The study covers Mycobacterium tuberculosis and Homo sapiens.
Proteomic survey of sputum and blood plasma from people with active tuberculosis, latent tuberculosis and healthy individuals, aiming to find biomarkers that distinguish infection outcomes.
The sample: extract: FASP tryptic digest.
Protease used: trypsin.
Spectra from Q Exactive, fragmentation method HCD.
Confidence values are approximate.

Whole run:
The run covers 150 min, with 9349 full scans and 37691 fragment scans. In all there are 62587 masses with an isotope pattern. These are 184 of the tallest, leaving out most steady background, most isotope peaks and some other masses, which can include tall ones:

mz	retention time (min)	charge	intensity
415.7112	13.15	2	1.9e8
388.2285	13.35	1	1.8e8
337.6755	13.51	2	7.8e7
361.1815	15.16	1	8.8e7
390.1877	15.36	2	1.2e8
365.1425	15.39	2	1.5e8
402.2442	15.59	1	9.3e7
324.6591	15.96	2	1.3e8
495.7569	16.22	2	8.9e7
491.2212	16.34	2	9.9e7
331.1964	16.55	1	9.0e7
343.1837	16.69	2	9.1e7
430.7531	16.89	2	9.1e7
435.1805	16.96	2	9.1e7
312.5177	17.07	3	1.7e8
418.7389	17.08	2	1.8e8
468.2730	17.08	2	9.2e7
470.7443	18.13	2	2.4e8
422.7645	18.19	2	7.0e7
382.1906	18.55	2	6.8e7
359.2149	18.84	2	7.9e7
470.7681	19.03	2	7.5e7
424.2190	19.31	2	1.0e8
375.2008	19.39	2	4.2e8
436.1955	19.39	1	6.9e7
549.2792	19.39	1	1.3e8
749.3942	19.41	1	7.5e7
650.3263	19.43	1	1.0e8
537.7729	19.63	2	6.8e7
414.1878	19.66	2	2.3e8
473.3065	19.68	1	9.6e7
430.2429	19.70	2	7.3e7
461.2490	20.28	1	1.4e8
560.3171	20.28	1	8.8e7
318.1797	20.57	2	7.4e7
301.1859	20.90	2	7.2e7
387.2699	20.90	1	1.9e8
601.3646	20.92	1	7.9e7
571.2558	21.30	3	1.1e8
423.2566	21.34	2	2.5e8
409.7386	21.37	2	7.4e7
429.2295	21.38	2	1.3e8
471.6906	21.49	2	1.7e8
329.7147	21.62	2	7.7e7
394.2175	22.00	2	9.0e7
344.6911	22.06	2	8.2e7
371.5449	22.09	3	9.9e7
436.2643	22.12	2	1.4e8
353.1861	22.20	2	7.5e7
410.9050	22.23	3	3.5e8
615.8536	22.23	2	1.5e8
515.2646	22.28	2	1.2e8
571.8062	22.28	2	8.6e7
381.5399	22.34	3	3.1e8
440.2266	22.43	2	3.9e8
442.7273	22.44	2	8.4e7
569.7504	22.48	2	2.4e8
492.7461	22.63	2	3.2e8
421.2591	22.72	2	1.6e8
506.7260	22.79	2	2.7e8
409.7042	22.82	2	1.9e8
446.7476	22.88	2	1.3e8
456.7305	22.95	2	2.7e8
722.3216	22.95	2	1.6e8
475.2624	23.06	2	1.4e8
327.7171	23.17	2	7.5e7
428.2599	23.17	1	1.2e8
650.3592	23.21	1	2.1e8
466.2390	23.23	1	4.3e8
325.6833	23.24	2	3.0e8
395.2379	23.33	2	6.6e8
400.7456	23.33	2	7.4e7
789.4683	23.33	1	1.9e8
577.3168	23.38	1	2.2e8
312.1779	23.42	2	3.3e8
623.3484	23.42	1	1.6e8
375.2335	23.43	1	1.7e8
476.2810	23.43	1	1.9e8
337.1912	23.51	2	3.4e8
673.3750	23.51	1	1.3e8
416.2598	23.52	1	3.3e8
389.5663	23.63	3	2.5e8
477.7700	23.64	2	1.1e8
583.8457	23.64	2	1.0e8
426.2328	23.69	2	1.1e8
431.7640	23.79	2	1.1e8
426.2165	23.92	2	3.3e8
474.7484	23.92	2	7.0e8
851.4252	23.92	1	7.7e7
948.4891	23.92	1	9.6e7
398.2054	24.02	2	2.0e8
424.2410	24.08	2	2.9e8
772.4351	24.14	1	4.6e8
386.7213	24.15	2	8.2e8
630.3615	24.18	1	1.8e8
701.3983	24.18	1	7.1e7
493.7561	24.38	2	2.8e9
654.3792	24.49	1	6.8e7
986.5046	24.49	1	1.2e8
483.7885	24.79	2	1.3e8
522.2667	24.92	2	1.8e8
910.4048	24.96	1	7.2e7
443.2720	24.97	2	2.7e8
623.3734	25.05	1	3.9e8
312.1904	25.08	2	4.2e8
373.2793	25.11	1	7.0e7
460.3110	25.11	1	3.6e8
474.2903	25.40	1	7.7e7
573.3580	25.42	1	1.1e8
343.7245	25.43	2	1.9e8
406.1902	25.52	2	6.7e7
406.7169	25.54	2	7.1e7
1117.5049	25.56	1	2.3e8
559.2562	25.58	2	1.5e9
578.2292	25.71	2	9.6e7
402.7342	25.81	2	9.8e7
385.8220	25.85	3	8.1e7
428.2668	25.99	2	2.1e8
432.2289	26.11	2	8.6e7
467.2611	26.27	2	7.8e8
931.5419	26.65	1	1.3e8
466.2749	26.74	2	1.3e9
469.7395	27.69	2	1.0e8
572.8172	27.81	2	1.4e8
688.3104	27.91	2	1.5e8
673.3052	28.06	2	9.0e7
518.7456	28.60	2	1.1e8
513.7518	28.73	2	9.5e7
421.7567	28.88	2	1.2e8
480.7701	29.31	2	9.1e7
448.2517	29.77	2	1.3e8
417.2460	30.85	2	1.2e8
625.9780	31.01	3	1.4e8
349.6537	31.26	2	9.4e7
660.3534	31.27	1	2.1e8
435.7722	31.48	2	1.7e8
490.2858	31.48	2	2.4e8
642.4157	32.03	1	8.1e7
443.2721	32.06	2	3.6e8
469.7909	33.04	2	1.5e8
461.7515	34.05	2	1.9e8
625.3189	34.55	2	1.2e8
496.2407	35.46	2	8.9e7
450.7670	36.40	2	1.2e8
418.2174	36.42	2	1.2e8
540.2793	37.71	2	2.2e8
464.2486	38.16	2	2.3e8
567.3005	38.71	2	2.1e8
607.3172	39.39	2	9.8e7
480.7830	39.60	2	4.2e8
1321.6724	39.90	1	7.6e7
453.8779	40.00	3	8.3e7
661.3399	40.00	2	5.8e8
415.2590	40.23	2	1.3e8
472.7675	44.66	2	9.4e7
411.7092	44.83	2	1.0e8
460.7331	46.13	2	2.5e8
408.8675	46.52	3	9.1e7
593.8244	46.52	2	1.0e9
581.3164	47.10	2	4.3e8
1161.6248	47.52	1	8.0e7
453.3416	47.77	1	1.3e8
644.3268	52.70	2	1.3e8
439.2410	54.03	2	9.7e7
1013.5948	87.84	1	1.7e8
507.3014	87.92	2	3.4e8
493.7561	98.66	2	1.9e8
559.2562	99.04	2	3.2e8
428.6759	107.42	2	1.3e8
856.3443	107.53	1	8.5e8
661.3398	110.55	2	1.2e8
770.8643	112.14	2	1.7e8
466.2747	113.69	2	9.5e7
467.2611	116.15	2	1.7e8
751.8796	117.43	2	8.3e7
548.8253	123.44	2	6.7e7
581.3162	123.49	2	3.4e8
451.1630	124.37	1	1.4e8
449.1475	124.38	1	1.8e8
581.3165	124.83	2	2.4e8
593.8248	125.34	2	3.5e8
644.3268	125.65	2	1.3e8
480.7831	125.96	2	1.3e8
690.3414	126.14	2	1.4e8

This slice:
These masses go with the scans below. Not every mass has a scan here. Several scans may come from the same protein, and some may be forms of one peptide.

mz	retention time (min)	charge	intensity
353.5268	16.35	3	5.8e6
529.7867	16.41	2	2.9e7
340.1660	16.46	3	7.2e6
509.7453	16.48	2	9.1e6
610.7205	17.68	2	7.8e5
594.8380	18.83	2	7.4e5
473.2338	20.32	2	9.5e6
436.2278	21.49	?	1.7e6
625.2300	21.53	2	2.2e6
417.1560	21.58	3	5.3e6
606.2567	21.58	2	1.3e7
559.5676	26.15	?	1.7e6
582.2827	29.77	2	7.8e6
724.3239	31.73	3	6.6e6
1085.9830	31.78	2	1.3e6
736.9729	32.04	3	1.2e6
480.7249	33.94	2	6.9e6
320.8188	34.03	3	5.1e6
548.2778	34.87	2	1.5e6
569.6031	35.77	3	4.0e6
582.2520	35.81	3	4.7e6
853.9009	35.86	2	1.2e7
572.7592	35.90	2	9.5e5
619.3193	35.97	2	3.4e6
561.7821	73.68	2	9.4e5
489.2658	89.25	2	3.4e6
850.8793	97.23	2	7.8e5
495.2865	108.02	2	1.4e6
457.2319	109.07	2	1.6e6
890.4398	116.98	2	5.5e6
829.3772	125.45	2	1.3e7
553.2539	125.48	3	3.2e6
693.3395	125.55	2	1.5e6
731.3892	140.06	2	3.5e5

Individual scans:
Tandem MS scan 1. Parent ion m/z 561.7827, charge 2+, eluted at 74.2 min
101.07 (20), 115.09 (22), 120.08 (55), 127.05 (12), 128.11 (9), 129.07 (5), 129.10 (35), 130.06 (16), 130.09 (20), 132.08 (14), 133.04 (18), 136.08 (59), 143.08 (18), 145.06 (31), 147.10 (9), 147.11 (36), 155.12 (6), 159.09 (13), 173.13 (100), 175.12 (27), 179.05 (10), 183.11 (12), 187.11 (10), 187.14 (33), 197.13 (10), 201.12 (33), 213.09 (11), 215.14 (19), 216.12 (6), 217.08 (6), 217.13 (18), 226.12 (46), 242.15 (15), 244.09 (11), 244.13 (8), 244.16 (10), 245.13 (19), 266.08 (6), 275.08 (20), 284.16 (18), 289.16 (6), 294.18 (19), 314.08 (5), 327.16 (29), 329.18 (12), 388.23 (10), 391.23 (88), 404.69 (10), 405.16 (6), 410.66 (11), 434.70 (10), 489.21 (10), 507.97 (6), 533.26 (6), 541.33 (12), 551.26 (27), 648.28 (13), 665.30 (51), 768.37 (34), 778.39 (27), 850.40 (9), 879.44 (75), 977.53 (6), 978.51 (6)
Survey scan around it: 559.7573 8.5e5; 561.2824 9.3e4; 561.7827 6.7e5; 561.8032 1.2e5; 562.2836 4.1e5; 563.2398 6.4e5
Proposed peptides: {"(carb)-TVTINC(cam)PFK": "90%"}
Protein: Polymeric immunoglobulin receptor (PIGR, P01833)
Matched peaks: 147.11 -> y1; 294.18 -> y2; 391.23 -> y3; 551.26 -> y4; 665.30 -> y5; 778.39 -> y6; 879.44 -> y7; 978.51 -> y8; 145.06 -> b1; 244.13 -> b2; 129.10 -> y1-H2O; 130.09 -> y1-NH3; 533.26 -> y4-H2O; 648.28 -> y5-NH3; 226.12 -> b2-H2O; 327.16 -> b3-H2O; 329.18 -> int. TIN; 405.16 -> int. C(cam)PF; 489.21 -> int. TINC(cam); 120.08 -> Imm-F; 133.04 -> Imm-C(cam)

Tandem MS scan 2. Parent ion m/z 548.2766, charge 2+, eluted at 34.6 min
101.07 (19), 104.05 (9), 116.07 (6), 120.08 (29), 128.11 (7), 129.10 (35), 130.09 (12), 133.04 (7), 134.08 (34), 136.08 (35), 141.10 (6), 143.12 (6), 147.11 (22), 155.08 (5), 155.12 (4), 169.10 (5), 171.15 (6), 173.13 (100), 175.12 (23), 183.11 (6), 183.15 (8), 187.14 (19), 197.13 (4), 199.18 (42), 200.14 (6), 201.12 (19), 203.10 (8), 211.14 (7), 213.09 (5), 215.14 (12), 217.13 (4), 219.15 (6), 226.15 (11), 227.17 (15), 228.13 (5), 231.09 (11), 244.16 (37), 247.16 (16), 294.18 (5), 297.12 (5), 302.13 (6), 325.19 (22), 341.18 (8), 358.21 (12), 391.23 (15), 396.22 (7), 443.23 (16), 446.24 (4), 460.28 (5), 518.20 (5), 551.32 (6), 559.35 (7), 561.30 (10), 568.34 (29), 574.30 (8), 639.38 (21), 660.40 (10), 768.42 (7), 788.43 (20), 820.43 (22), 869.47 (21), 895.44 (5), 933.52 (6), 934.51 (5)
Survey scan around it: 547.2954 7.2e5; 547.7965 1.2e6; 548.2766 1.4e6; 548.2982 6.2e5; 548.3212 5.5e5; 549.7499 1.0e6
Proposed peptides: unidentified

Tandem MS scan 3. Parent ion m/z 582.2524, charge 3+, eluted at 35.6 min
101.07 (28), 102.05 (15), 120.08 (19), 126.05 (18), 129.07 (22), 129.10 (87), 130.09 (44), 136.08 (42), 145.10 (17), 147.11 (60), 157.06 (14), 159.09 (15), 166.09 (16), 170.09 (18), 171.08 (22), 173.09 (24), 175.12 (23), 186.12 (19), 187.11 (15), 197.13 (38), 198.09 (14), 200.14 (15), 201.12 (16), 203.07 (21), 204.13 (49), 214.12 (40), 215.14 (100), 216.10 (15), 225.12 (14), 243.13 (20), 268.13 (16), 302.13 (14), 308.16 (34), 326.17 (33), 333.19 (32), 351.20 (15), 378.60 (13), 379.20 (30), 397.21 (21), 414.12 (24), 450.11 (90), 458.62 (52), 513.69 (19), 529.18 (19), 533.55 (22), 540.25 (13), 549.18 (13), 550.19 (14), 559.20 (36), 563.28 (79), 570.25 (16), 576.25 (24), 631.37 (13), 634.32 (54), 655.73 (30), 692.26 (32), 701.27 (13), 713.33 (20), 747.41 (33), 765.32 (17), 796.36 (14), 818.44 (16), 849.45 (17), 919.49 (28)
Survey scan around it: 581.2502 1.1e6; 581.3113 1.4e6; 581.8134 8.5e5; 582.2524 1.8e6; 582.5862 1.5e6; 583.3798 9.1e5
Proposed peptides: {"QSSGENC(cam)DVVVNTLGK, carrying a calcium ion in place of two protons (+37.947 Da) at an undetermined site": "40%"}
Protein: Polymeric immunoglobulin receptor (PIGR, P01833), if the peptide is right
Matched peaks: 147.11 -> y1; 204.13 -> y2; 631.37 -> y6; 765.32 -> y14^2; 216.10 -> b2; 129.10 -> y1-H2O; 130.09 -> y1-NH3; 186.12 -> y2-H2O; 187.11 -> y2-NH3; 201.12 -> y4-NH3^2; 198.09 -> b2-H2O; 101.07 -> a1; 576.25 -> prec-H2O^3; 102.05 -> Imm-E

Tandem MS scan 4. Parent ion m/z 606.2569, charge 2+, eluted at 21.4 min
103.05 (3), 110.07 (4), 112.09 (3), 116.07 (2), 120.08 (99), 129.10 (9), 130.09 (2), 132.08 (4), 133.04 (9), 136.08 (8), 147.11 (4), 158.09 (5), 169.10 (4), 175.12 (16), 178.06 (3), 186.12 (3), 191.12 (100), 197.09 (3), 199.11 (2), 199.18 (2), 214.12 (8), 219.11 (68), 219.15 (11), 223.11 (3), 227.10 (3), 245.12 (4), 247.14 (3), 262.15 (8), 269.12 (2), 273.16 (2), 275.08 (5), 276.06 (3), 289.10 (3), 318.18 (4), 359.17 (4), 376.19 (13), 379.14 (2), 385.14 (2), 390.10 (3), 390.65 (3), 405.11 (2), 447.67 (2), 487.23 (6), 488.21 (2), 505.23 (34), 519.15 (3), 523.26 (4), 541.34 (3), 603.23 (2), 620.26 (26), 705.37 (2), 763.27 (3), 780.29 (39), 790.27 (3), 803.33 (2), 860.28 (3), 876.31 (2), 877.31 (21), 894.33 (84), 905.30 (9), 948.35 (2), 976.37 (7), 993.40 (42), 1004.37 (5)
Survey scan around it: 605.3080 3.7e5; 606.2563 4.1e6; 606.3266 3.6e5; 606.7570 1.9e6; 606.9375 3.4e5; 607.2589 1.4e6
Proposed peptides: {"AFVNC(cam)DENSR": "99%"}
Protein: Polymeric immunoglobulin receptor (PIGR, P01833)
Matched peaks: 175.12 -> y1; 262.15 -> y2; 376.19 -> y3; 505.23 -> y4; 620.26 -> y5; 780.29 -> y6; 390.65 -> y6^2; 894.33 -> y7; 447.67 -> y7^2; 993.40 -> y8; 219.11 -> b2; 318.18 -> b3; 158.09 -> y1-NH3; 245.12 -> y2-NH3; 359.17 -> y3-NH3; 487.23 -> y4-H2O; 488.21 -> y4-NH3; 603.23 -> y5-NH3; 763.27 -> y6-NH3; 877.31 -> y7-NH3; 976.37 -> y8-NH3; 191.12 -> a2; 186.12 -> int. VN-CO; 214.12 -> int. VN; 247.14 -> int. FV; 275.08 -> int. NC(cam); 276.06 -> int. C(cam)D; 390.10 -> int. NC(cam)D; 405.11 -> int. C(cam)DE; 519.15 -> int. NC(cam)DE; 112.09 -> Imm-R-NH3; 120.08 -> Imm-F; 133.04 -> Imm-C(cam)

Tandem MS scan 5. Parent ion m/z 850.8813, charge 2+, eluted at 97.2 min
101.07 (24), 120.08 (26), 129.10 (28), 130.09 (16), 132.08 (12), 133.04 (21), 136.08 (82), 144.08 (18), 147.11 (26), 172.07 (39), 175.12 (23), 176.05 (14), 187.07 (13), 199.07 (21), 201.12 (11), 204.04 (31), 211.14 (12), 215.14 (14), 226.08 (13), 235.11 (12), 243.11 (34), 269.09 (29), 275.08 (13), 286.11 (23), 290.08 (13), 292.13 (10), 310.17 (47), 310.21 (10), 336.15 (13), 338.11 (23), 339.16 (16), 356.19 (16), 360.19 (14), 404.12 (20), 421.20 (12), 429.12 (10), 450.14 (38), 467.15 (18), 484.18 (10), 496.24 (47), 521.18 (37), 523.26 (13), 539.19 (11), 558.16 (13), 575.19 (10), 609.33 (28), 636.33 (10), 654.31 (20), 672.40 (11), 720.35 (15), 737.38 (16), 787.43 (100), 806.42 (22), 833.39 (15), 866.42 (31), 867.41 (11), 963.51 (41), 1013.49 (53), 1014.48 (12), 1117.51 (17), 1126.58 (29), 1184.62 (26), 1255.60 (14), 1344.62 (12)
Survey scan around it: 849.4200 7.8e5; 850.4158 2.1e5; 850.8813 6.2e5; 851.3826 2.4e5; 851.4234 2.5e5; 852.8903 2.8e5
Proposed peptides: {"(carb)-QNC(cam)ELFEQLGEYK": "85%"}
Protein: Albumin (ALB, P02768)
Matched peaks: 147.11 -> y1; 310.17 -> y2; 496.24 -> y4; 609.33 -> y5; 737.38 -> y6; 866.42 -> y7; 1013.49 -> y8; 1126.58 -> y9; 172.07 -> b1; 286.11 -> b2; 575.19 -> b4; 129.10 -> y1-H2O; 130.09 -> y1-NH3; 421.20 -> y3-H2O; 720.35 -> y6-NH3; 360.19 -> y6-H2O^2; 269.09 -> b2-NH3; 429.12 -> b3-NH3; 558.16 -> b4-NH3; 144.08 -> a1; 187.07 -> int. GE; 275.08 -> int. NC(cam); 290.08 -> int. C(cam)E; 404.12 -> int. NC(cam)E; 101.07 -> Imm-Q; 120.08 -> Imm-F; 133.04 -> Imm-C(cam); 136.08 -> Imm-Y

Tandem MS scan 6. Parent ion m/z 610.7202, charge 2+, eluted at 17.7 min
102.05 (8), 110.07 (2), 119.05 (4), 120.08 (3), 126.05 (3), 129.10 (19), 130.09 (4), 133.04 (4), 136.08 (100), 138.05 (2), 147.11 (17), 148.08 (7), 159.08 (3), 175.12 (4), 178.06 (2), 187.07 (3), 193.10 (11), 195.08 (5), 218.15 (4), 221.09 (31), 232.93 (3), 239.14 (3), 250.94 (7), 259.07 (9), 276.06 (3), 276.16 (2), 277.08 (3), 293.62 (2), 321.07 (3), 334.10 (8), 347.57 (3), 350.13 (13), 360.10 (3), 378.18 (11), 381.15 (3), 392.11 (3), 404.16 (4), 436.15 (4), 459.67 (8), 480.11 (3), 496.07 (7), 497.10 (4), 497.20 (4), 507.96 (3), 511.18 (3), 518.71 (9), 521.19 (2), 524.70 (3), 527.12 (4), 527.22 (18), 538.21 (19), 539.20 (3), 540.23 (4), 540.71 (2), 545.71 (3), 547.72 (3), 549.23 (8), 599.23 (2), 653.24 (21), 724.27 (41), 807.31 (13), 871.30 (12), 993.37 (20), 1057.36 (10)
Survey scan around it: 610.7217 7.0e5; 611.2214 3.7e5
Proposed peptides: {"YGEM(ox)ADC(cam)C(cam)AK": "99%"}
Protein: Albumin (ALB, P02768)
Matched peaks: 147.11 -> y1; 218.15 -> y2; 378.18 -> y3; 538.21 -> y4; 653.24 -> y5; 724.27 -> y6; 871.30 -> y7; 436.15 -> y7^2; 1057.36 -> y9; 221.09 -> b2; 350.13 -> b3; 129.10 -> y1-H2O; 130.09 -> y1-NH3; 807.31 -> y7-CH4SO; 404.16 -> y7-CH4SO^2; 993.37 -> y9-CH4SO; 193.10 -> a2; 159.08 -> int. GE-CO; 187.07 -> int. GE; 259.07 -> int. EM(ox)-H2O; 276.06 -> int. DC(cam); 277.08 -> int. EM(ox); 321.07 -> int. C(cam)C(cam); 334.10 -> int. GEM(ox); 392.11 -> int. C(cam)C(cam)A; 102.05 -> Imm-E; 133.04 -> Imm-C(cam); 136.08 -> Imm-Y

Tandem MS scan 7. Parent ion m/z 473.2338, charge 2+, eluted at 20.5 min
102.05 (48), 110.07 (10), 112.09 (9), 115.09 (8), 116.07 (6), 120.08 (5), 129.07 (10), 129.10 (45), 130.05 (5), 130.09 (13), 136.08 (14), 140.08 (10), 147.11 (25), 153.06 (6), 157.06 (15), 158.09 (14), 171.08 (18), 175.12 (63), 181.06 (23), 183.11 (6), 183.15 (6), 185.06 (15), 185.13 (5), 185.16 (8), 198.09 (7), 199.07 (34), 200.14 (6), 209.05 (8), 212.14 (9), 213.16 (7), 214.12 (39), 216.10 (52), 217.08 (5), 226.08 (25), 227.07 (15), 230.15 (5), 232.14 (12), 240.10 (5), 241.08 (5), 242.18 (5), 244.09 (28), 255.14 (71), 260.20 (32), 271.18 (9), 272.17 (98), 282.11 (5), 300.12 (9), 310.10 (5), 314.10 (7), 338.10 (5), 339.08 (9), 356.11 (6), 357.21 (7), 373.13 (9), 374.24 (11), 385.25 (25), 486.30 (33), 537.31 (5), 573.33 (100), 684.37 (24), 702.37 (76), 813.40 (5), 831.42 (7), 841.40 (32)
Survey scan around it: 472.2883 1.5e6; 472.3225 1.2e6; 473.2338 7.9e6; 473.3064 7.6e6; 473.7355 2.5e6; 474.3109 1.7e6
Proposed peptides: {"NEESTIPR": "99%"}
Protein: Polymeric immunoglobulin receptor (PIGR, P01833)
Matched peaks: 175.12 -> y1; 272.17 -> y2; 385.25 -> y3; 486.30 -> y4; 573.33 -> y5; 702.37 -> y6; 831.42 -> y7; 244.09 -> b2; 373.13 -> b3; 158.09 -> y1-NH3; 255.14 -> y2-NH3; 684.37 -> y6-H2O; 813.40 -> y7-H2O; 226.08 -> b2-H2O; 227.07 -> b2-NH3; 356.11 -> b3-NH3; 216.10 -> a2; 199.07 -> int. ES-H2O; 217.08 -> int. ES; 102.05 -> Imm-E; 112.09 -> Imm-R-NH3

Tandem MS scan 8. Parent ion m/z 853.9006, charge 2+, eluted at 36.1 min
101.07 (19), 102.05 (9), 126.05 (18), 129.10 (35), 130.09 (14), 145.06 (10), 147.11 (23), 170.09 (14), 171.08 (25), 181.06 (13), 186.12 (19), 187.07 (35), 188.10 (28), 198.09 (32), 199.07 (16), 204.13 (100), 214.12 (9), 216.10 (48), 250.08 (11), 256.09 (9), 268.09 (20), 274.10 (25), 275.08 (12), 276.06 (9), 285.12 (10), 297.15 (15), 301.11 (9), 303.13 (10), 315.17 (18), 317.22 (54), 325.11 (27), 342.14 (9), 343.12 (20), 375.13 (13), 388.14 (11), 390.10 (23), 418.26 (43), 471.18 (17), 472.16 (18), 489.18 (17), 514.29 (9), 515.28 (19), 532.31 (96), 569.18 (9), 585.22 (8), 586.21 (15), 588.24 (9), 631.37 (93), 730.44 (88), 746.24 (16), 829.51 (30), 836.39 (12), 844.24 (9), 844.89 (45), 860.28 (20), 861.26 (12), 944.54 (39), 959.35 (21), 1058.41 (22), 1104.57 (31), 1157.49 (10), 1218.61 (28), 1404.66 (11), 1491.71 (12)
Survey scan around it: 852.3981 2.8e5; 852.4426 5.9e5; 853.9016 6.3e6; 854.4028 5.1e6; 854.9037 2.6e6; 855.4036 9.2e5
Proposed peptides: {"QSSGENC(cam)DVVVNTLGK": "99%"}
Protein: Polymeric immunoglobulin receptor (PIGR, P01833)
Matched peaks: 147.11 -> y1; 204.13 -> y2; 317.22 -> y3; 418.26 -> y4; 532.31 -> y5; 631.37 -> y6; 730.44 -> y7; 829.51 -> y8; 944.54 -> y9; 1104.57 -> y10; 1218.61 -> y11; 1404.66 -> y13; 1491.71 -> y14; 216.10 -> b2; 303.13 -> b3; 129.10 -> y1-H2O; 130.09 -> y1-NH3; 186.12 -> y2-H2O; 514.29 -> y5-H2O; 515.28 -> y5-NH3; 198.09 -> b2-H2O; 199.07 -> b2-NH3; 285.12 -> b3-H2O; 342.14 -> b4-H2O; 343.12 -> b4-NH3; 471.18 -> b5-H2O; 472.16 -> b5-NH3; 585.22 -> b6-H2O; 586.21 -> b6-NH3; 746.24 -> b7-NH3; 860.28 -> b8-H2O; 861.26 -> b8-NH3; 959.35 -> b9-H2O; 1058.41 -> b10-H2O; 1157.49 -> b11-H2O; 101.07 -> a1; 188.10 -> a2; 844.89 -> prec-H2O^2; 145.06 -> int. SG; 187.07 -> int. GE; 214.12 -> int. VN; 256.09 -> int. SGE-H2O; 274.10 -> int. SGE; 275.08 -> int. NC(cam); 276.06 -> int. C(cam)D; 297.15 -> int. VNT-H2O; 301.11 -> int. GEN; 315.17 -> int. VNT; 375.13 -> int. C(cam)DV; 388.14 -> int. SGEN; 390.10 -> int. NC(cam)D; 102.05 -> Imm-E

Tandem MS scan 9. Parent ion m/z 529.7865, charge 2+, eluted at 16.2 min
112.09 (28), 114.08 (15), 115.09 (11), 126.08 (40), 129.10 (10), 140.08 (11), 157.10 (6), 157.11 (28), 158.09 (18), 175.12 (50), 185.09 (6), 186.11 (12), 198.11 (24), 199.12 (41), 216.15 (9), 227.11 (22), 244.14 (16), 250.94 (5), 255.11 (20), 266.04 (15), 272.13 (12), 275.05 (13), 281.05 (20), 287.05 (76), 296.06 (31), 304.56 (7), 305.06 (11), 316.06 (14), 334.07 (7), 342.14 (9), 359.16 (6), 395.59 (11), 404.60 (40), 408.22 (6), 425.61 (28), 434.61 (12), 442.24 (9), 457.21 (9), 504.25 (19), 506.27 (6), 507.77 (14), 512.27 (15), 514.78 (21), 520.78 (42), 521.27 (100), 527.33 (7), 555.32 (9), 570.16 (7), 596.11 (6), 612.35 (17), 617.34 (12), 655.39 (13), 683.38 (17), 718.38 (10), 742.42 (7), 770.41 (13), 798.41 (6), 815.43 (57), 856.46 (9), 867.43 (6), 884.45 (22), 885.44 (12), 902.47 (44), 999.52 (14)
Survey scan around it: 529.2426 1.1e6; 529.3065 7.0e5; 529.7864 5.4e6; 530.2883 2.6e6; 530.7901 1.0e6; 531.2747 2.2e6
Proposed peptides: {"RSPTLGASNR": "99%"}
Protein: Myeloperoxidase (MPO, P05164)
Matched peaks: 175.12 -> y1; 504.25 -> y5; 617.34 -> y6; 718.38 -> y7; 815.43 -> y8; 408.22 -> y8^2; 902.47 -> y9; 244.14 -> b2; 442.24 -> b4; 555.32 -> b5; 612.35 -> b6; 683.38 -> b7; 770.41 -> b8; 884.45 -> b9; 157.11 -> y1-H2O; 158.09 -> y1-NH3; 272.13 -> y2-NH3; 359.16 -> y3-NH3; 798.41 -> y8-NH3; 885.44 -> y9-NH3; 227.11 -> b2-NH3; 867.43 -> b9-NH3; 216.15 -> a2; 527.33 -> a5; 655.39 -> a7; 742.42 -> a8; 856.46 -> a9; 520.78 -> prec-H2O^2; 521.27 -> prec-NH3^2; 157.10 -> int. SP-CO; 185.09 -> int. SP; 112.09 -> Imm-R-NH3

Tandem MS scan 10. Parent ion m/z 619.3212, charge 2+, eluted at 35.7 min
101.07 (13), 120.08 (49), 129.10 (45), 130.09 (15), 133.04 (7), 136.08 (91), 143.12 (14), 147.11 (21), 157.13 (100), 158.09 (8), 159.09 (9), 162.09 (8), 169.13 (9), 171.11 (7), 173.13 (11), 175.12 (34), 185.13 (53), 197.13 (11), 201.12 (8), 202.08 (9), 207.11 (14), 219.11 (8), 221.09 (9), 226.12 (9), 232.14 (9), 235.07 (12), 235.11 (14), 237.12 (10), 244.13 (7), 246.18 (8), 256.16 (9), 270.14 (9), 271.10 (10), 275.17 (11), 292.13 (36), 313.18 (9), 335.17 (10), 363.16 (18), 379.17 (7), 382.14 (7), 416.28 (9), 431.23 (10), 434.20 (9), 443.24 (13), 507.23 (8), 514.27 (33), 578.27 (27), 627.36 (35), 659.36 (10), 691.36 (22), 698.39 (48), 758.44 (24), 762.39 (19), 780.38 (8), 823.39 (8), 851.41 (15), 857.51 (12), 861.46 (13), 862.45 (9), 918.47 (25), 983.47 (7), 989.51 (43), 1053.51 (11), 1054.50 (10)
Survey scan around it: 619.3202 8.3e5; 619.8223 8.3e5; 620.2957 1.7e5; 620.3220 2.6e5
Proposed peptides: {"AIAGYALAQM(ox)GR": "99%"}
Protein: Complement C3 (C3, P01024)
Matched peaks: 175.12 -> y1; 232.14 -> y2; 379.17 -> y3; 507.23 -> y4; 578.27 -> y5; 691.36 -> y6; 762.39 -> y7; 1053.51 -> y10; 185.13 -> b2; 256.16 -> b3; 313.18 -> b4; 158.09 -> y1-NH3; 443.24 -> y4-CH4SO; 514.27 -> y5-CH4SO; 627.36 -> y6-CH4SO; 698.39 -> y7-CH4SO; 861.46 -> y8-CH4SO; 918.47 -> y9-CH4SO; 989.51 -> y10-CH4SO; 157.13 -> a2; 292.13 -> int. AGY; 363.16 -> int. AGYA; 101.07 -> Imm-Q; 136.08 -> Imm-Y

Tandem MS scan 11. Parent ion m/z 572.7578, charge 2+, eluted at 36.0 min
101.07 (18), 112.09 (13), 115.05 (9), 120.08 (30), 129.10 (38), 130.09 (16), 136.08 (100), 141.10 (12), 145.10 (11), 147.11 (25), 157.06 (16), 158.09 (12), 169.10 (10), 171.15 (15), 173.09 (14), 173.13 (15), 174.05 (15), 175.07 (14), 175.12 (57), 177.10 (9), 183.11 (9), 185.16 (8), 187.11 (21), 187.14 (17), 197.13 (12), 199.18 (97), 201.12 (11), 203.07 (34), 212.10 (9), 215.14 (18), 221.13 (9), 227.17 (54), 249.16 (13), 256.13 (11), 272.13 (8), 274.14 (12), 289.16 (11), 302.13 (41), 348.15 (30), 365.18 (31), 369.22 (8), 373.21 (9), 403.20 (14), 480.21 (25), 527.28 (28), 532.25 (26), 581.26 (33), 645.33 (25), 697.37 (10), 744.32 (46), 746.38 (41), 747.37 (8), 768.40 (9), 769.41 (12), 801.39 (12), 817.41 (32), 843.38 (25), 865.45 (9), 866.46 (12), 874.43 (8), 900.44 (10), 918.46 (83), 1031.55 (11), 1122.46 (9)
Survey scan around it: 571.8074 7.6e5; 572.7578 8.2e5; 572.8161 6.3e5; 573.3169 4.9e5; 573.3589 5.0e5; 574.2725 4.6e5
Proposed peptides: {"SDVVYTDW(diox)K": "90%"}
Protein: Alpha-1-acid glycoprotein 1 (ORM1, P02763)
Matched peaks: 147.11 -> y1; 365.18 -> y2; 480.21 -> y3; 581.26 -> y4; 744.32 -> y5; 843.38 -> y6; 203.07 -> b2; 302.13 -> b3; 129.10 -> y1-H2O; 130.09 -> y1-NH3; 348.15 -> y2-NH3; 175.07 -> a2; 274.14 -> a3; 136.08 -> Imm-Y

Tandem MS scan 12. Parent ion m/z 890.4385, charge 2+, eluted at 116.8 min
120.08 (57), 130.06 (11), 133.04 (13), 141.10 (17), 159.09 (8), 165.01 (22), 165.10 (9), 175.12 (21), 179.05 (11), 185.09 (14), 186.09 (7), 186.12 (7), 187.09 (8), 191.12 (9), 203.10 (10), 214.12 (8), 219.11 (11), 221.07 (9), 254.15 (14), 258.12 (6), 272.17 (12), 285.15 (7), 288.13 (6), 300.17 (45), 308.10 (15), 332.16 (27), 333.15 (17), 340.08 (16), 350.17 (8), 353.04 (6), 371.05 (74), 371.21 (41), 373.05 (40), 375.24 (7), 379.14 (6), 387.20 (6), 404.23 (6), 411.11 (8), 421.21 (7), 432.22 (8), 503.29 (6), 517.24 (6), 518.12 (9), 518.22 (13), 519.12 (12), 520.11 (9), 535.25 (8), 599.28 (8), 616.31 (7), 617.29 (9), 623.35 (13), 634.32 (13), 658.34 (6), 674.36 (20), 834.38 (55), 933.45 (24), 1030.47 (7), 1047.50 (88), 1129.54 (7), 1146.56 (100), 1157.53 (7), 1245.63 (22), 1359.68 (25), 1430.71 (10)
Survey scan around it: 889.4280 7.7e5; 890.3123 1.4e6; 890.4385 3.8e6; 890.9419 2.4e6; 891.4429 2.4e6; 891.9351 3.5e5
Proposed peptides: {"TTFANVVNVC(cam)GNQSIR": "99%"}
Protein: Eosinophil cationic protein (RNASE3, P12724)
Matched peaks: 175.12 -> y1; 375.24 -> y3; 503.29 -> y4; 674.36 -> y6; 834.38 -> y7; 933.45 -> y8; 1047.50 -> y9; 1146.56 -> y10; 1245.63 -> y11; 1359.68 -> y12; 1430.71 -> y13; 203.10 -> b2; 350.17 -> b3; 421.21 -> b4; 535.25 -> b5; 634.32 -> b6; 1030.47 -> y9-NH3; 1129.54 -> y10-NH3; 185.09 -> b2-H2O; 332.16 -> b3-H2O; 517.24 -> b5-H2O; 518.22 -> b5-NH3; 616.31 -> b6-H2O; 617.29 -> b6-NH3; 186.09 -> int. AN; 186.12 -> int. NV-CO; 191.12 -> int. FA-CO; 214.12 -> int. NV; 219.11 -> int. FA; 285.15 -> int. ANV; 333.15 -> int. FAN; 432.22 -> int. FANV; 120.08 -> Imm-F; 133.04 -> Imm-C(cam)

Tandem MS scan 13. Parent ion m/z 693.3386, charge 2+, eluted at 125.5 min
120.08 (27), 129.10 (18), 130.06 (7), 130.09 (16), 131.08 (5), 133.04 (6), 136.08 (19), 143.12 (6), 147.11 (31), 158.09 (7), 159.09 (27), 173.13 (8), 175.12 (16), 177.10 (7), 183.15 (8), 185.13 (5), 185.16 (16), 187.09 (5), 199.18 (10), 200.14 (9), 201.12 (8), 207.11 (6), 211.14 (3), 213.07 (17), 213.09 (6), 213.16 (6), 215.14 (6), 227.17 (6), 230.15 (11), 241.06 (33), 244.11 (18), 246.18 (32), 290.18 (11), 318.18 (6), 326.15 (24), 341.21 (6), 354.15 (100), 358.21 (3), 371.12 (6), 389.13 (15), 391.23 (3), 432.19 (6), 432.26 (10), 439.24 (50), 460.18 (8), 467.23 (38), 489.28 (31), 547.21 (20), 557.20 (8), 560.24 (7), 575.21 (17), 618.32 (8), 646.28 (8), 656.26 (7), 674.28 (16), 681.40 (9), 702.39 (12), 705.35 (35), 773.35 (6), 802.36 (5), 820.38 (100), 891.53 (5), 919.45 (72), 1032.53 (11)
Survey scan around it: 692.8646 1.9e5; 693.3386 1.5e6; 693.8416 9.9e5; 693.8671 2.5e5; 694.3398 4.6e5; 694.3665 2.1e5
Proposed peptides: {"C(pyrocam)PLLVDSEGWVK": "75%"}
Protein: Polymeric immunoglobulin receptor (PIGR, P01833), if the peptide is right
Matched peaks: 147.11 -> y1; 246.18 -> y2; 432.26 -> y3; 489.28 -> y4; 618.32 -> y5; 705.35 -> y6; 820.38 -> y7; 919.45 -> y8; 1032.53 -> y9; 241.06 -> b2; 354.15 -> b3; 467.23 -> b4; 129.10 -> y1-H2O; 130.09 -> y1-NH3; 802.36 -> y7-H2O; 213.07 -> a2; 326.15 -> a3; 439.24 -> a4; 183.15 -> int. PL-CO; 185.16 -> int. LV-CO; 199.18 -> int. LL-CO; 211.14 -> int. PL; 213.16 -> int. LV; 227.17 -> int. LL; 244.11 -> int. GW; 389.13 -> int. DSEG; 460.18 -> int. SEGW; 159.09 -> Imm-W

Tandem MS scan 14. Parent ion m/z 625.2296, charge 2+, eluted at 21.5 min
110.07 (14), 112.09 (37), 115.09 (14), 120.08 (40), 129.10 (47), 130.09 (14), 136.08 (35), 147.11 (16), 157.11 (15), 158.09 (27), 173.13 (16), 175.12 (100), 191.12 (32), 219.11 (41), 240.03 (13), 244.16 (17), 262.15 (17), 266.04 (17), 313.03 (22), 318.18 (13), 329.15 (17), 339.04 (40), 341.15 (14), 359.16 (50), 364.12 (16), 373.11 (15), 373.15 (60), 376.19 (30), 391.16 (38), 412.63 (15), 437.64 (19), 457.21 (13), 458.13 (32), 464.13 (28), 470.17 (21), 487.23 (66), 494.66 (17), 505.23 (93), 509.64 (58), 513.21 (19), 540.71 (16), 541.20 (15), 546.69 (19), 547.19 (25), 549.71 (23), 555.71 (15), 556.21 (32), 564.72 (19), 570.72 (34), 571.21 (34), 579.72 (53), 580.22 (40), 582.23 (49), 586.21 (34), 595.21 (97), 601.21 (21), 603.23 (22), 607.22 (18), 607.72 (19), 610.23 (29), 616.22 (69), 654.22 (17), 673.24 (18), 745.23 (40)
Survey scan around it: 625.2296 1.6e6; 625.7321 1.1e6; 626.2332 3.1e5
Relative to scan 4, this peptide measures about 37.95 Da heavier. Recurring here: that scan's b2, b3, y1, y2, y3 and y4.
Proposed peptides: {"AFVNC(cam)DENSR with a calcium ion in place of two protons (+37.947 Da) (unlocalised)": "90%"}
Protein: Polymeric immunoglobulin receptor (PIGR, P01833)
Matched peaks: 175.12 -> y1; 262.15 -> y2; 376.19 -> y3; 505.23 -> y4; 219.11 -> b2; 318.18 -> b3; 745.23 -> b6; 157.11 -> y1-H2O; 158.09 -> y1-NH3; 359.16 -> y3-NH3; 458.13 -> y7-NH3^2; 191.12 -> a2; 616.22 -> prec-H2O^2; 112.09 -> Imm-R-NH3; 120.08 -> Imm-F

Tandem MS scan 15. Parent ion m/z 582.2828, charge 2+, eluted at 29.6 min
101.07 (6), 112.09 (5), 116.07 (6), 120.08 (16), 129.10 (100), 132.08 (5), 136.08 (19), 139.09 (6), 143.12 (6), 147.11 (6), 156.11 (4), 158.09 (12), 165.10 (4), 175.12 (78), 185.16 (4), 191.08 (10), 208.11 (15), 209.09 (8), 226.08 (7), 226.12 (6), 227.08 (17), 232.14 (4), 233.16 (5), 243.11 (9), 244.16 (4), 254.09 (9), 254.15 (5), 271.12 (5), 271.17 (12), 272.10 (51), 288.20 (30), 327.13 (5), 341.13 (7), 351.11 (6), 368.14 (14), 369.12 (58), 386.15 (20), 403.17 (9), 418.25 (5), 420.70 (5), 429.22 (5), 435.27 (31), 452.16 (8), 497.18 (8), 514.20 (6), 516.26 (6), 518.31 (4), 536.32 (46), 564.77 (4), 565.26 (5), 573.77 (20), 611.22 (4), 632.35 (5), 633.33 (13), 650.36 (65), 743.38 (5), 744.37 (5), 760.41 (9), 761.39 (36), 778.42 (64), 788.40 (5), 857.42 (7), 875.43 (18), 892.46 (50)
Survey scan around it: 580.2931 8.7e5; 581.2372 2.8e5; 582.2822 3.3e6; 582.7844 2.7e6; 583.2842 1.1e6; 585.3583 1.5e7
Proposed peptides: not identified

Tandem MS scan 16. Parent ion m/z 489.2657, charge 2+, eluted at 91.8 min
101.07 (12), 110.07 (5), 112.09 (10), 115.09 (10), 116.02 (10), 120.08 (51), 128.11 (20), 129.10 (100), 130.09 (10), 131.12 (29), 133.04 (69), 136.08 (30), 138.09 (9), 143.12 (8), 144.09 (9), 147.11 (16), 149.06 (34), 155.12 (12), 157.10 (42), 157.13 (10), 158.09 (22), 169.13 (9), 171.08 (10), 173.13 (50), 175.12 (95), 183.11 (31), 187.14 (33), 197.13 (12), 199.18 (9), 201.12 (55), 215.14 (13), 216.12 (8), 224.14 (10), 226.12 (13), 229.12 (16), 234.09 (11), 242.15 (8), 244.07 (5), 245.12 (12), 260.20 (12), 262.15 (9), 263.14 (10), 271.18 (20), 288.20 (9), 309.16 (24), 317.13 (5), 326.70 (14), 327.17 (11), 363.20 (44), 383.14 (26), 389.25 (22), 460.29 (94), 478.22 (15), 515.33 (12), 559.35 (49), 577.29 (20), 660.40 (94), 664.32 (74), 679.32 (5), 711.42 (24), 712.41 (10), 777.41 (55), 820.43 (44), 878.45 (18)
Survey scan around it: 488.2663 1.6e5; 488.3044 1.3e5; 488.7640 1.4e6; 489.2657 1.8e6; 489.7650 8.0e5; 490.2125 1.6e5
Proposed peptides: {"VTISVDTSR": "99%"}
Protein: Immunoglobulin delta heavy chain (P0DOX3)
Matched peaks: 175.12 -> y1; 262.15 -> y2; 363.20 -> y3; 478.22 -> y4; 577.29 -> y5; 664.32 -> y6; 777.41 -> y7; 878.45 -> y8; 201.12 -> b2; 158.09 -> y1-NH3; 245.12 -> y2-NH3; 183.11 -> b2-H2O; 173.13 -> a2; 112.09 -> Imm-R-NH3

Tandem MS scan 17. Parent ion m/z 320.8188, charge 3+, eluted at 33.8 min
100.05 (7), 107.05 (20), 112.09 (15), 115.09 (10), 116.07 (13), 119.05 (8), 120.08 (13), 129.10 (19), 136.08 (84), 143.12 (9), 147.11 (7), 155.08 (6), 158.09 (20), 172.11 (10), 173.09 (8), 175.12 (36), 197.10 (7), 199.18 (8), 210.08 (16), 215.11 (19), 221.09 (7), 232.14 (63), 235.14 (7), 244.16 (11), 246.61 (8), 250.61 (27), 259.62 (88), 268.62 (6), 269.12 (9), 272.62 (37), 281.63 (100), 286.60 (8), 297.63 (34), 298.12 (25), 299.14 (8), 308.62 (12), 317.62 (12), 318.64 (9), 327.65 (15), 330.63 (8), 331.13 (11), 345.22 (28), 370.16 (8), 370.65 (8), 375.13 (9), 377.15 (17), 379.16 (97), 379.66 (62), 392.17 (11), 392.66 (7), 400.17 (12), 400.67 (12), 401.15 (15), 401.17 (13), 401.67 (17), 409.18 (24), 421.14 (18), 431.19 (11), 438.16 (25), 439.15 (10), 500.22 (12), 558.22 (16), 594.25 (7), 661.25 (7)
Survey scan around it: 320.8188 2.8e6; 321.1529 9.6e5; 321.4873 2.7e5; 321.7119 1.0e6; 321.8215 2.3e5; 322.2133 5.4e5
Proposed peptides: {"VYTVDLGR, carrying a calcium ion in place of two protons (+37.947 Da) at an undetermined site": "90%"}
Protein: Polymeric immunoglobulin receptor (PIGR, P01833)
Matched peaks: 175.12 -> y1; 232.14 -> y2; 345.22 -> y3; 299.14 -> y5^2; 431.19 -> y7^2; 158.09 -> y1-NH3; 215.11 -> y2-NH3; 235.14 -> a2; 112.09 -> Imm-R-NH3; 136.08 -> Imm-Y

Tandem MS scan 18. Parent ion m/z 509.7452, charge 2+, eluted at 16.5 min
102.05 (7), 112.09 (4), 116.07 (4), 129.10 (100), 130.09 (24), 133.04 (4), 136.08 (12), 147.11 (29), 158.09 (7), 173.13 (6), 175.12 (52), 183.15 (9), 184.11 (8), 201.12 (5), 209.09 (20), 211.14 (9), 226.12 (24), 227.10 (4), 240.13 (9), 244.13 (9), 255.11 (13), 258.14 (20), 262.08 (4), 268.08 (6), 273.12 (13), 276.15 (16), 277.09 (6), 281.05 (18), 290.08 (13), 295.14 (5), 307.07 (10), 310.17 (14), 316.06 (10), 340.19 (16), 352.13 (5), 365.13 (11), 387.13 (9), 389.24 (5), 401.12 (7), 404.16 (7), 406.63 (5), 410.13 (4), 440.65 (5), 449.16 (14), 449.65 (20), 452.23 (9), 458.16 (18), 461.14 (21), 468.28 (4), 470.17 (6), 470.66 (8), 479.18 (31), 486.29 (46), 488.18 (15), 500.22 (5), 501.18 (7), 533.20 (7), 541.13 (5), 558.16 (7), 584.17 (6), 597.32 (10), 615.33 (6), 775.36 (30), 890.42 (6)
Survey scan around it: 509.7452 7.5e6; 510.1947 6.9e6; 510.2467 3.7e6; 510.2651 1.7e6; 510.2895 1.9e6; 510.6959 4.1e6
Proposed peptides: {"DKC(cam)EPLEK": "99%"}
Protein: Alpha-1-acid glycoprotein 1 (ORM1, P02763) (or a close relative)
Matched peaks: 147.11 -> y1; 276.15 -> y2; 389.24 -> y3; 486.29 -> y4; 615.33 -> y5; 775.36 -> y6; 452.23 -> y7^2; 244.13 -> b2; 404.16 -> b3; 533.20 -> b4; 129.10 -> y1-H2O; 130.09 -> y1-NH3; 258.14 -> y2-H2O; 468.28 -> y4-H2O; 597.32 -> y5-H2O; 226.12 -> b2-H2O; 227.10 -> b2-NH3; 387.13 -> b3-NH3; 340.19 -> int. EPL; 500.22 -> int. C(cam)EPL; 102.05 -> Imm-E; 133.04 -> Imm-C(cam)

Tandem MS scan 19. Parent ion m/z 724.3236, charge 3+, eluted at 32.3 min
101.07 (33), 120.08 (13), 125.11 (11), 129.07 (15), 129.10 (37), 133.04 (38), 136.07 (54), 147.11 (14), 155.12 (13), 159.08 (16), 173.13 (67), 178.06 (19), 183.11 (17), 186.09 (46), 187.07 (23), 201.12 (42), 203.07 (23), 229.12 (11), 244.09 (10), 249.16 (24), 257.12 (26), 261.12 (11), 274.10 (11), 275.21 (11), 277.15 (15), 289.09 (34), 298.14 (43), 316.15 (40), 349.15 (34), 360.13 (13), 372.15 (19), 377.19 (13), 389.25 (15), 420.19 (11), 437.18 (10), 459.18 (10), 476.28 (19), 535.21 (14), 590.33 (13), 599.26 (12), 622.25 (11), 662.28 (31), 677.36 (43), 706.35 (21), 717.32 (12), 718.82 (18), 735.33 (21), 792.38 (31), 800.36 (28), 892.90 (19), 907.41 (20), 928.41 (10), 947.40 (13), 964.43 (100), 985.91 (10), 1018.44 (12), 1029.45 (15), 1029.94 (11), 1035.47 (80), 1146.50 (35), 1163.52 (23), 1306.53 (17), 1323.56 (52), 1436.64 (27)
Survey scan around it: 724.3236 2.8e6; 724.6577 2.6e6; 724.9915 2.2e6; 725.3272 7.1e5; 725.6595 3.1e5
Proposed peptides: {"LSDAGQYLC(cam)QAGDDSNSNKK": "99%"}
Protein: Polymeric immunoglobulin receptor (PIGR, P01833)
Matched peaks: 147.11 -> y1; 275.21 -> y2; 389.25 -> y3; 476.28 -> y4; 590.33 -> y5; 677.36 -> y6; 792.38 -> y7; 907.41 -> y8; 964.43 -> y9; 1035.47 -> y10; 1163.52 -> y11; 1323.56 -> y12; 662.28 -> y12^2; 1436.64 -> y13; 718.82 -> y13^2; 800.36 -> y14^2; 892.90 -> y16^2; 928.41 -> y17^2; 1029.45 -> y19^2; 201.12 -> b2; 316.15 -> b3; 735.33 -> b7; 129.10 -> y1-H2O; 947.40 -> y9-NH3; 1018.44 -> y10-NH3; 1146.50 -> y11-NH3; 1306.53 -> y12-NH3; 183.11 -> b2-H2O; 298.14 -> b3-H2O; 717.32 -> b7-H2O; 173.13 -> a2; 129.07 -> int. AG; 159.08 -> int. DA-CO; 186.09 -> int. GQ; 187.07 -> int. DA; 203.07 -> int. SD; 244.09 -> int. DAG; 249.16 -> int. YL-CO; 257.12 -> int. AGQ; 274.10 -> int. SDA; 277.15 -> int. YL; 289.09 -> int. C(cam)Q; 349.15 -> int. GQY; 360.13 -> int. C(cam)QA; 372.15 -> int. DAGQ; 420.19 -> int. AGQY; 437.18 -> int. YLC(cam); 101.07 -> Imm-Q; 133.04 -> Imm-C(cam); 136.07 -> Imm-Y

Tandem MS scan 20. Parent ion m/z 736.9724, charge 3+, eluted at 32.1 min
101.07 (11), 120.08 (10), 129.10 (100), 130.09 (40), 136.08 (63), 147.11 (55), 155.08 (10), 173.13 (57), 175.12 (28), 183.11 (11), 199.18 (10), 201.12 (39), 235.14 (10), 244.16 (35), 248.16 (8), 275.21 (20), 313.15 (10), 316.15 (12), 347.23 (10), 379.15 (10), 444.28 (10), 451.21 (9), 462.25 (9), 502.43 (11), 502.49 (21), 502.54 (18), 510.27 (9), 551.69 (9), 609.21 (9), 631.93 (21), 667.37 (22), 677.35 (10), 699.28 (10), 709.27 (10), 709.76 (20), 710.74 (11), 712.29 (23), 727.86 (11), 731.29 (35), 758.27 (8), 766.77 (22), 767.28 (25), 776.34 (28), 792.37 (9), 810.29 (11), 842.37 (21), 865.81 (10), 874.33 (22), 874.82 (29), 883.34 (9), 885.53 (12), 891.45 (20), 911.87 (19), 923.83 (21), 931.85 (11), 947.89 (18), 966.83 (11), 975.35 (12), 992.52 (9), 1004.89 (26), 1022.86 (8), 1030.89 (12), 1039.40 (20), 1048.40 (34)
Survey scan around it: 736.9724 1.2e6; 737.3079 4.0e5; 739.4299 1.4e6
Proposed peptides: {"LSDAGQYLC(cam)QAGDDSNSNKK and a calcium ion in place of two protons (+37.947 Da), position not fixed by the fragments": "40%"}
Protein: Polymeric immunoglobulin receptor (PIGR, P01833), if the peptide is right
Matched peaks: 147.11 -> y1; 275.21 -> y2; 677.35 -> y6; 792.37 -> y7; 883.34 -> y15^2; 911.87 -> y16^2; 631.93 -> y17^3; 1004.89 -> y18^2; 1048.40 -> y19^2; 699.28 -> y19^3; 201.12 -> b2; 316.15 -> b3; 129.10 -> y1-H2O; 130.09 -> y1-NH3; 874.33 -> y15-H2O^2; 874.82 -> y15-NH3^2; 1039.40 -> y19-H2O^2; 183.11 -> b2-H2O; 173.13 -> a2; 731.29 -> prec-NH3^3; 101.07 -> Imm-Q; 136.08 -> Imm-Y

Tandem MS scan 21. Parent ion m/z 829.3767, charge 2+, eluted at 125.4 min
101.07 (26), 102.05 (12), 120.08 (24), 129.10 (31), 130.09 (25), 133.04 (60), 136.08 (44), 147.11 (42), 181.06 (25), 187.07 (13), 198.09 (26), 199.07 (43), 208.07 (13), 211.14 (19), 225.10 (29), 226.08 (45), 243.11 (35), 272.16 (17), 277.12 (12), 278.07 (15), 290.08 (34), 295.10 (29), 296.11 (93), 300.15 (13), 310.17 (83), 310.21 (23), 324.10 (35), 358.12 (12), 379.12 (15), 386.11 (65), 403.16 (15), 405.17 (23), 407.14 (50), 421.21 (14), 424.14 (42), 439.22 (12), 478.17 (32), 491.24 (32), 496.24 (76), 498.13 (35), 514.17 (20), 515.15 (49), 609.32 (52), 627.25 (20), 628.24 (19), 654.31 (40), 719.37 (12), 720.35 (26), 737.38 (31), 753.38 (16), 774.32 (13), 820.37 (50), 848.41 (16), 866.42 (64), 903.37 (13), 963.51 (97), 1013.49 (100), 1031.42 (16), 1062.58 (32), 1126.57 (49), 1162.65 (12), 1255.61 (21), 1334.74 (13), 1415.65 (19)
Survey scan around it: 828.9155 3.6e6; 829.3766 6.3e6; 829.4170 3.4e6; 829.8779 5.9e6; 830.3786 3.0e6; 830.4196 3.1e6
Against scan 5, the neutral mass is about 43.01 Da lighter. Recurring here: scan 5's y1, y2, y4, y5, y6, y7, y8 and y9. Moved by the same mass: that scan's b2 to 243.11.
Proposed peptides: {"QNC(cam)ELFEQLGEYK": "99%"}
Protein: Albumin (ALB, P02768)
Matched peaks: 147.11 -> y1; 310.17 -> y2; 439.22 -> y3; 496.24 -> y4; 609.32 -> y5; 737.38 -> y6; 866.42 -> y7; 1013.49 -> y8; 1126.57 -> y9; 1255.61 -> y10; 1415.65 -> y11; 243.11 -> b2; 129.10 -> y1-H2O; 130.09 -> y1-NH3; 421.21 -> y3-H2O; 719.37 -> y6-H2O; 720.35 -> y6-NH3; 848.41 -> y7-H2O; 225.10 -> b2-H2O; 226.08 -> b2-NH3; 386.11 -> b3-NH3; 514.17 -> b4-H2O; 515.15 -> b4-NH3; 627.25 -> b5-H2O; 628.24 -> b5-NH3; 774.32 -> b6-H2O; 903.37 -> b7-H2O; 1031.42 -> b8-H2O; 101.07 -> a1; 820.37 -> prec-H2O^2; 187.07 -> int. GE; 277.12 -> int. FE; 290.08 -> int. C(cam)E; 300.15 -> int. LGE; 403.16 -> int. C(cam)EL; 405.17 -> int. FEQ; 102.05 -> Imm-E; 120.08 -> Imm-F; 133.04 -> Imm-C(cam); 136.08 -> Imm-Y
Probable co-eluting peptide: C(cam)YTAVVPLVYGGETK (2+), giving 324.10 -> b2; 491.24 -> y5; 654.31 -> y6; 753.38 -> y7; 963.51 -> y9; 1062.58 -> y10

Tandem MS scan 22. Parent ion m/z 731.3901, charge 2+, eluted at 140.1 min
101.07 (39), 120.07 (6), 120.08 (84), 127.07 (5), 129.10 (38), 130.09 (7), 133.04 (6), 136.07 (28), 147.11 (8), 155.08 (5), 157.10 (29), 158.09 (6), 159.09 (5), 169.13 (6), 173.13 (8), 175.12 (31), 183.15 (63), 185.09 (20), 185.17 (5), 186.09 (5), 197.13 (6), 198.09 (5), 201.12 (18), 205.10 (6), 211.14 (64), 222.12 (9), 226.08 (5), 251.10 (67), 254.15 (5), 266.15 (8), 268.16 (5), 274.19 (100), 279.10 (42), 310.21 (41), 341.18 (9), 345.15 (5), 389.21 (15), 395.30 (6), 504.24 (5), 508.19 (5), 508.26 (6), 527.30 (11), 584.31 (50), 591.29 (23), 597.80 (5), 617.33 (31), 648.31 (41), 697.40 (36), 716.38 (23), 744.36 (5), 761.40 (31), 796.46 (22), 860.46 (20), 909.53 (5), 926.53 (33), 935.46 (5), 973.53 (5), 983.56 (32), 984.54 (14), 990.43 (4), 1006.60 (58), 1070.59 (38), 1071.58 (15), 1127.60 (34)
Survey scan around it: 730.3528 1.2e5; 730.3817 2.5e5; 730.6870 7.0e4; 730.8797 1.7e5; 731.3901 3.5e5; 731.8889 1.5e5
Proposed peptides: {"DYLPLVLGPTAM(ox)R": "80%", "DYLPLVLGP(ox)TAMR": "5%"}
Protein: Myeloperoxidase (MPO, P05164)
Matched peaks, taking the likeliest candidate: 175.12 -> y1; 591.29 -> y5; 648.31 -> y6; 761.40 -> y7; 860.46 -> y8; 1070.59 -> y10; 279.10 -> b2; 158.09 -> y1-NH3; 697.40 -> y7-CH4SO; 744.36 -> y7-NH3; 1006.60 -> y10-CH4SO; 527.30 -> y10-NH3^2; 584.31 -> b5-H2O; 796.46 -> b7-H2O; 251.10 -> a2; 268.16 -> int. LGP; 310.21 -> int. PLV; 136.07 -> Imm-Y

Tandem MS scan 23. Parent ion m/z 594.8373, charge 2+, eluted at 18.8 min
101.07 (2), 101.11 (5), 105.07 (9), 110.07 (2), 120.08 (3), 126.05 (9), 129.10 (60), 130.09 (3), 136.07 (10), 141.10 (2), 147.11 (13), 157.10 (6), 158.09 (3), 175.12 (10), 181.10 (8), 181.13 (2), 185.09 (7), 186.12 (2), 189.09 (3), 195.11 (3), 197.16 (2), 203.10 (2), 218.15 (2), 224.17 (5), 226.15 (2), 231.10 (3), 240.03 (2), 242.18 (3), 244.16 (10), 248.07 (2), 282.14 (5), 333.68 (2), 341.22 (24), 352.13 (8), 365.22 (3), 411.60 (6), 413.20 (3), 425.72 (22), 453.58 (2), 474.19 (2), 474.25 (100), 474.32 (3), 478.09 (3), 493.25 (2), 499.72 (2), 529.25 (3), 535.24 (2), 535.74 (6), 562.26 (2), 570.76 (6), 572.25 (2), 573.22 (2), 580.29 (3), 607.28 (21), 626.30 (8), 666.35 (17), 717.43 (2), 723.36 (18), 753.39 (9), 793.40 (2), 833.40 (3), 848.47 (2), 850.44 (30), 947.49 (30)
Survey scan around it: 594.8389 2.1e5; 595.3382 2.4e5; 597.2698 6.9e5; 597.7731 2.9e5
Proposed peptides: {"KLPPSPNNPPK": "99%"}
Protein: Mucin-7 (MUC7, Q8TAX7)
Matched peaks: 147.11 -> y1; 244.16 -> y2; 341.22 -> y3; 666.35 -> y6; 333.68 -> y6^2; 753.39 -> y7; 850.44 -> y8; 425.72 -> y8^2; 947.49 -> y9; 474.25 -> y9^2; 242.18 -> b2; 129.10 -> y1-H2O; 130.09 -> y1-NH3; 226.15 -> y2-H2O; 833.40 -> y8-NH3; 224.17 -> b2-H2O; 101.11 -> a1; 157.10 -> int. PS-CO; 185.09 -> int. PS; 195.11 -> int. PP; 282.14 -> int. PPS; 607.28 -> int. PPSPNN

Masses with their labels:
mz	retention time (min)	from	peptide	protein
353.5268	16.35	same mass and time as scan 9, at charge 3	RSPTLGASNR	MPO
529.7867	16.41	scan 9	RSPTLGASNR	MPO
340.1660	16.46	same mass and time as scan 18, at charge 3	DKC(cam)EPLEK	ORM1 (or a close relative)
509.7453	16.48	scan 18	DKC(cam)EPLEK	ORM1 (or a close relative)
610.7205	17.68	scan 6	YGEM(ox)ADC(cam)C(cam)AK	ALB
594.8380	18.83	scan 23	KLPPSPNNPPK	MUC7
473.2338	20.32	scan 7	NEESTIPR	PIGR
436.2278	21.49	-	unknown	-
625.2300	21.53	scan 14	AFVNC(cam)DENSR and a calcium ion in place of two protons (+37.947 Da), position not fixed by the fragments	PIGR
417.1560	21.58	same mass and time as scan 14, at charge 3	AFVNC(cam)DENSR with a calcium ion in place of two protons (+37.947 Da) (unlocalised)	PIGR
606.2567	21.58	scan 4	AFVNC(cam)DENSR	PIGR
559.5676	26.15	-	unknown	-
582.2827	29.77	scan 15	unknown	-
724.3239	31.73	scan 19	LSDAGQYLC(cam)QAGDDSNSNKK	PIGR
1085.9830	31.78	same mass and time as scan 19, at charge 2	LSDAGQYLC(cam)QAGDDSNSNKK	PIGR
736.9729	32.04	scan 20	LSDAGQYLC(cam)QAGDDSNSNKK with a calcium ion in place of two protons (+37.947 Da) (unlocalised) (only a guess)	PIGR, if the peptide is right
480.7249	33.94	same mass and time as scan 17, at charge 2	VYTVDLGR with a calcium ion in place of two protons (+37.947 Da) (unlocalised)	PIGR
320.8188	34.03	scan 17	VYTVDLGR and a calcium ion in place of two protons (+37.947 Da), position not fixed by the fragments	PIGR
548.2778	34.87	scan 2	unknown	-
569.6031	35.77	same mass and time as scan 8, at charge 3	QSSGENC(cam)DVVVNTLGK	PIGR
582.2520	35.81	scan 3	QSSGENC(cam)DVVVNTLGK with a calcium ion in place of two protons (+37.947 Da); the site is not settled (only a guess)	PIGR, if the peptide is right
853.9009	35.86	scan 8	QSSGENC(cam)DVVVNTLGK	PIGR
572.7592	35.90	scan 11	SDVVYTDW(diox)K	ORM1
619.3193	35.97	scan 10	AIAGYALAQM(ox)GR	C3
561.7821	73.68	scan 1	(carb)-TVTINC(cam)PFK	PIGR
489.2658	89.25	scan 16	VTISVDTSR	Immunoglobulin delta heavy chain (P0DOX3)
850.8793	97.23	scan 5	(carb)-QNC(cam)ELFEQLGEYK	ALB
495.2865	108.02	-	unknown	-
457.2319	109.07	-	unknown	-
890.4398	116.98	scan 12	TTFANVVNVC(cam)GNQSIR	RNASE3
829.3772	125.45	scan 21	QNC(cam)ELFEQLGEYK	ALB
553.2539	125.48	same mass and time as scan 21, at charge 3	QNC(cam)ELFEQLGEYK	ALB
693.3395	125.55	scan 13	C(pyrocam)PLLVDSEGWVK (uncertain)	PIGR, if the peptide is right
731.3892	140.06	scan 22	DYLPLVLGPTAM(ox)R (site uncertain)	MPO

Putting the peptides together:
- Scans 1, 4, 7, 8, 14, 17 and 19: 6 peptides of Polymeric immunoglobulin receptor (PIGR, P01833). These scans cover residues 139-155, 212-231, 273-288, 347-354 and 516-525 of its 764 residues. Scans 3, 13 and 20 may belong here too.
- Scans 5, 6 and 21: 2 peptides of Albumin (ALB, P02768). These scans cover residues 108-117 and 414-426 of its 609 residues.
- Scans 9 and 22: 2 peptides of Myeloperoxidase (MPO, P05164). These scans cover residues 184-193 and 461-473 of its 745 residues.
- Scans 11 and 18: 2 peptides of Alpha-1-acid glycoprotein 1 (ORM1, P02763). These scans cover residues 171-179 and 181-188 of its 201 residues. 1 of the peptides could also come from a close relative.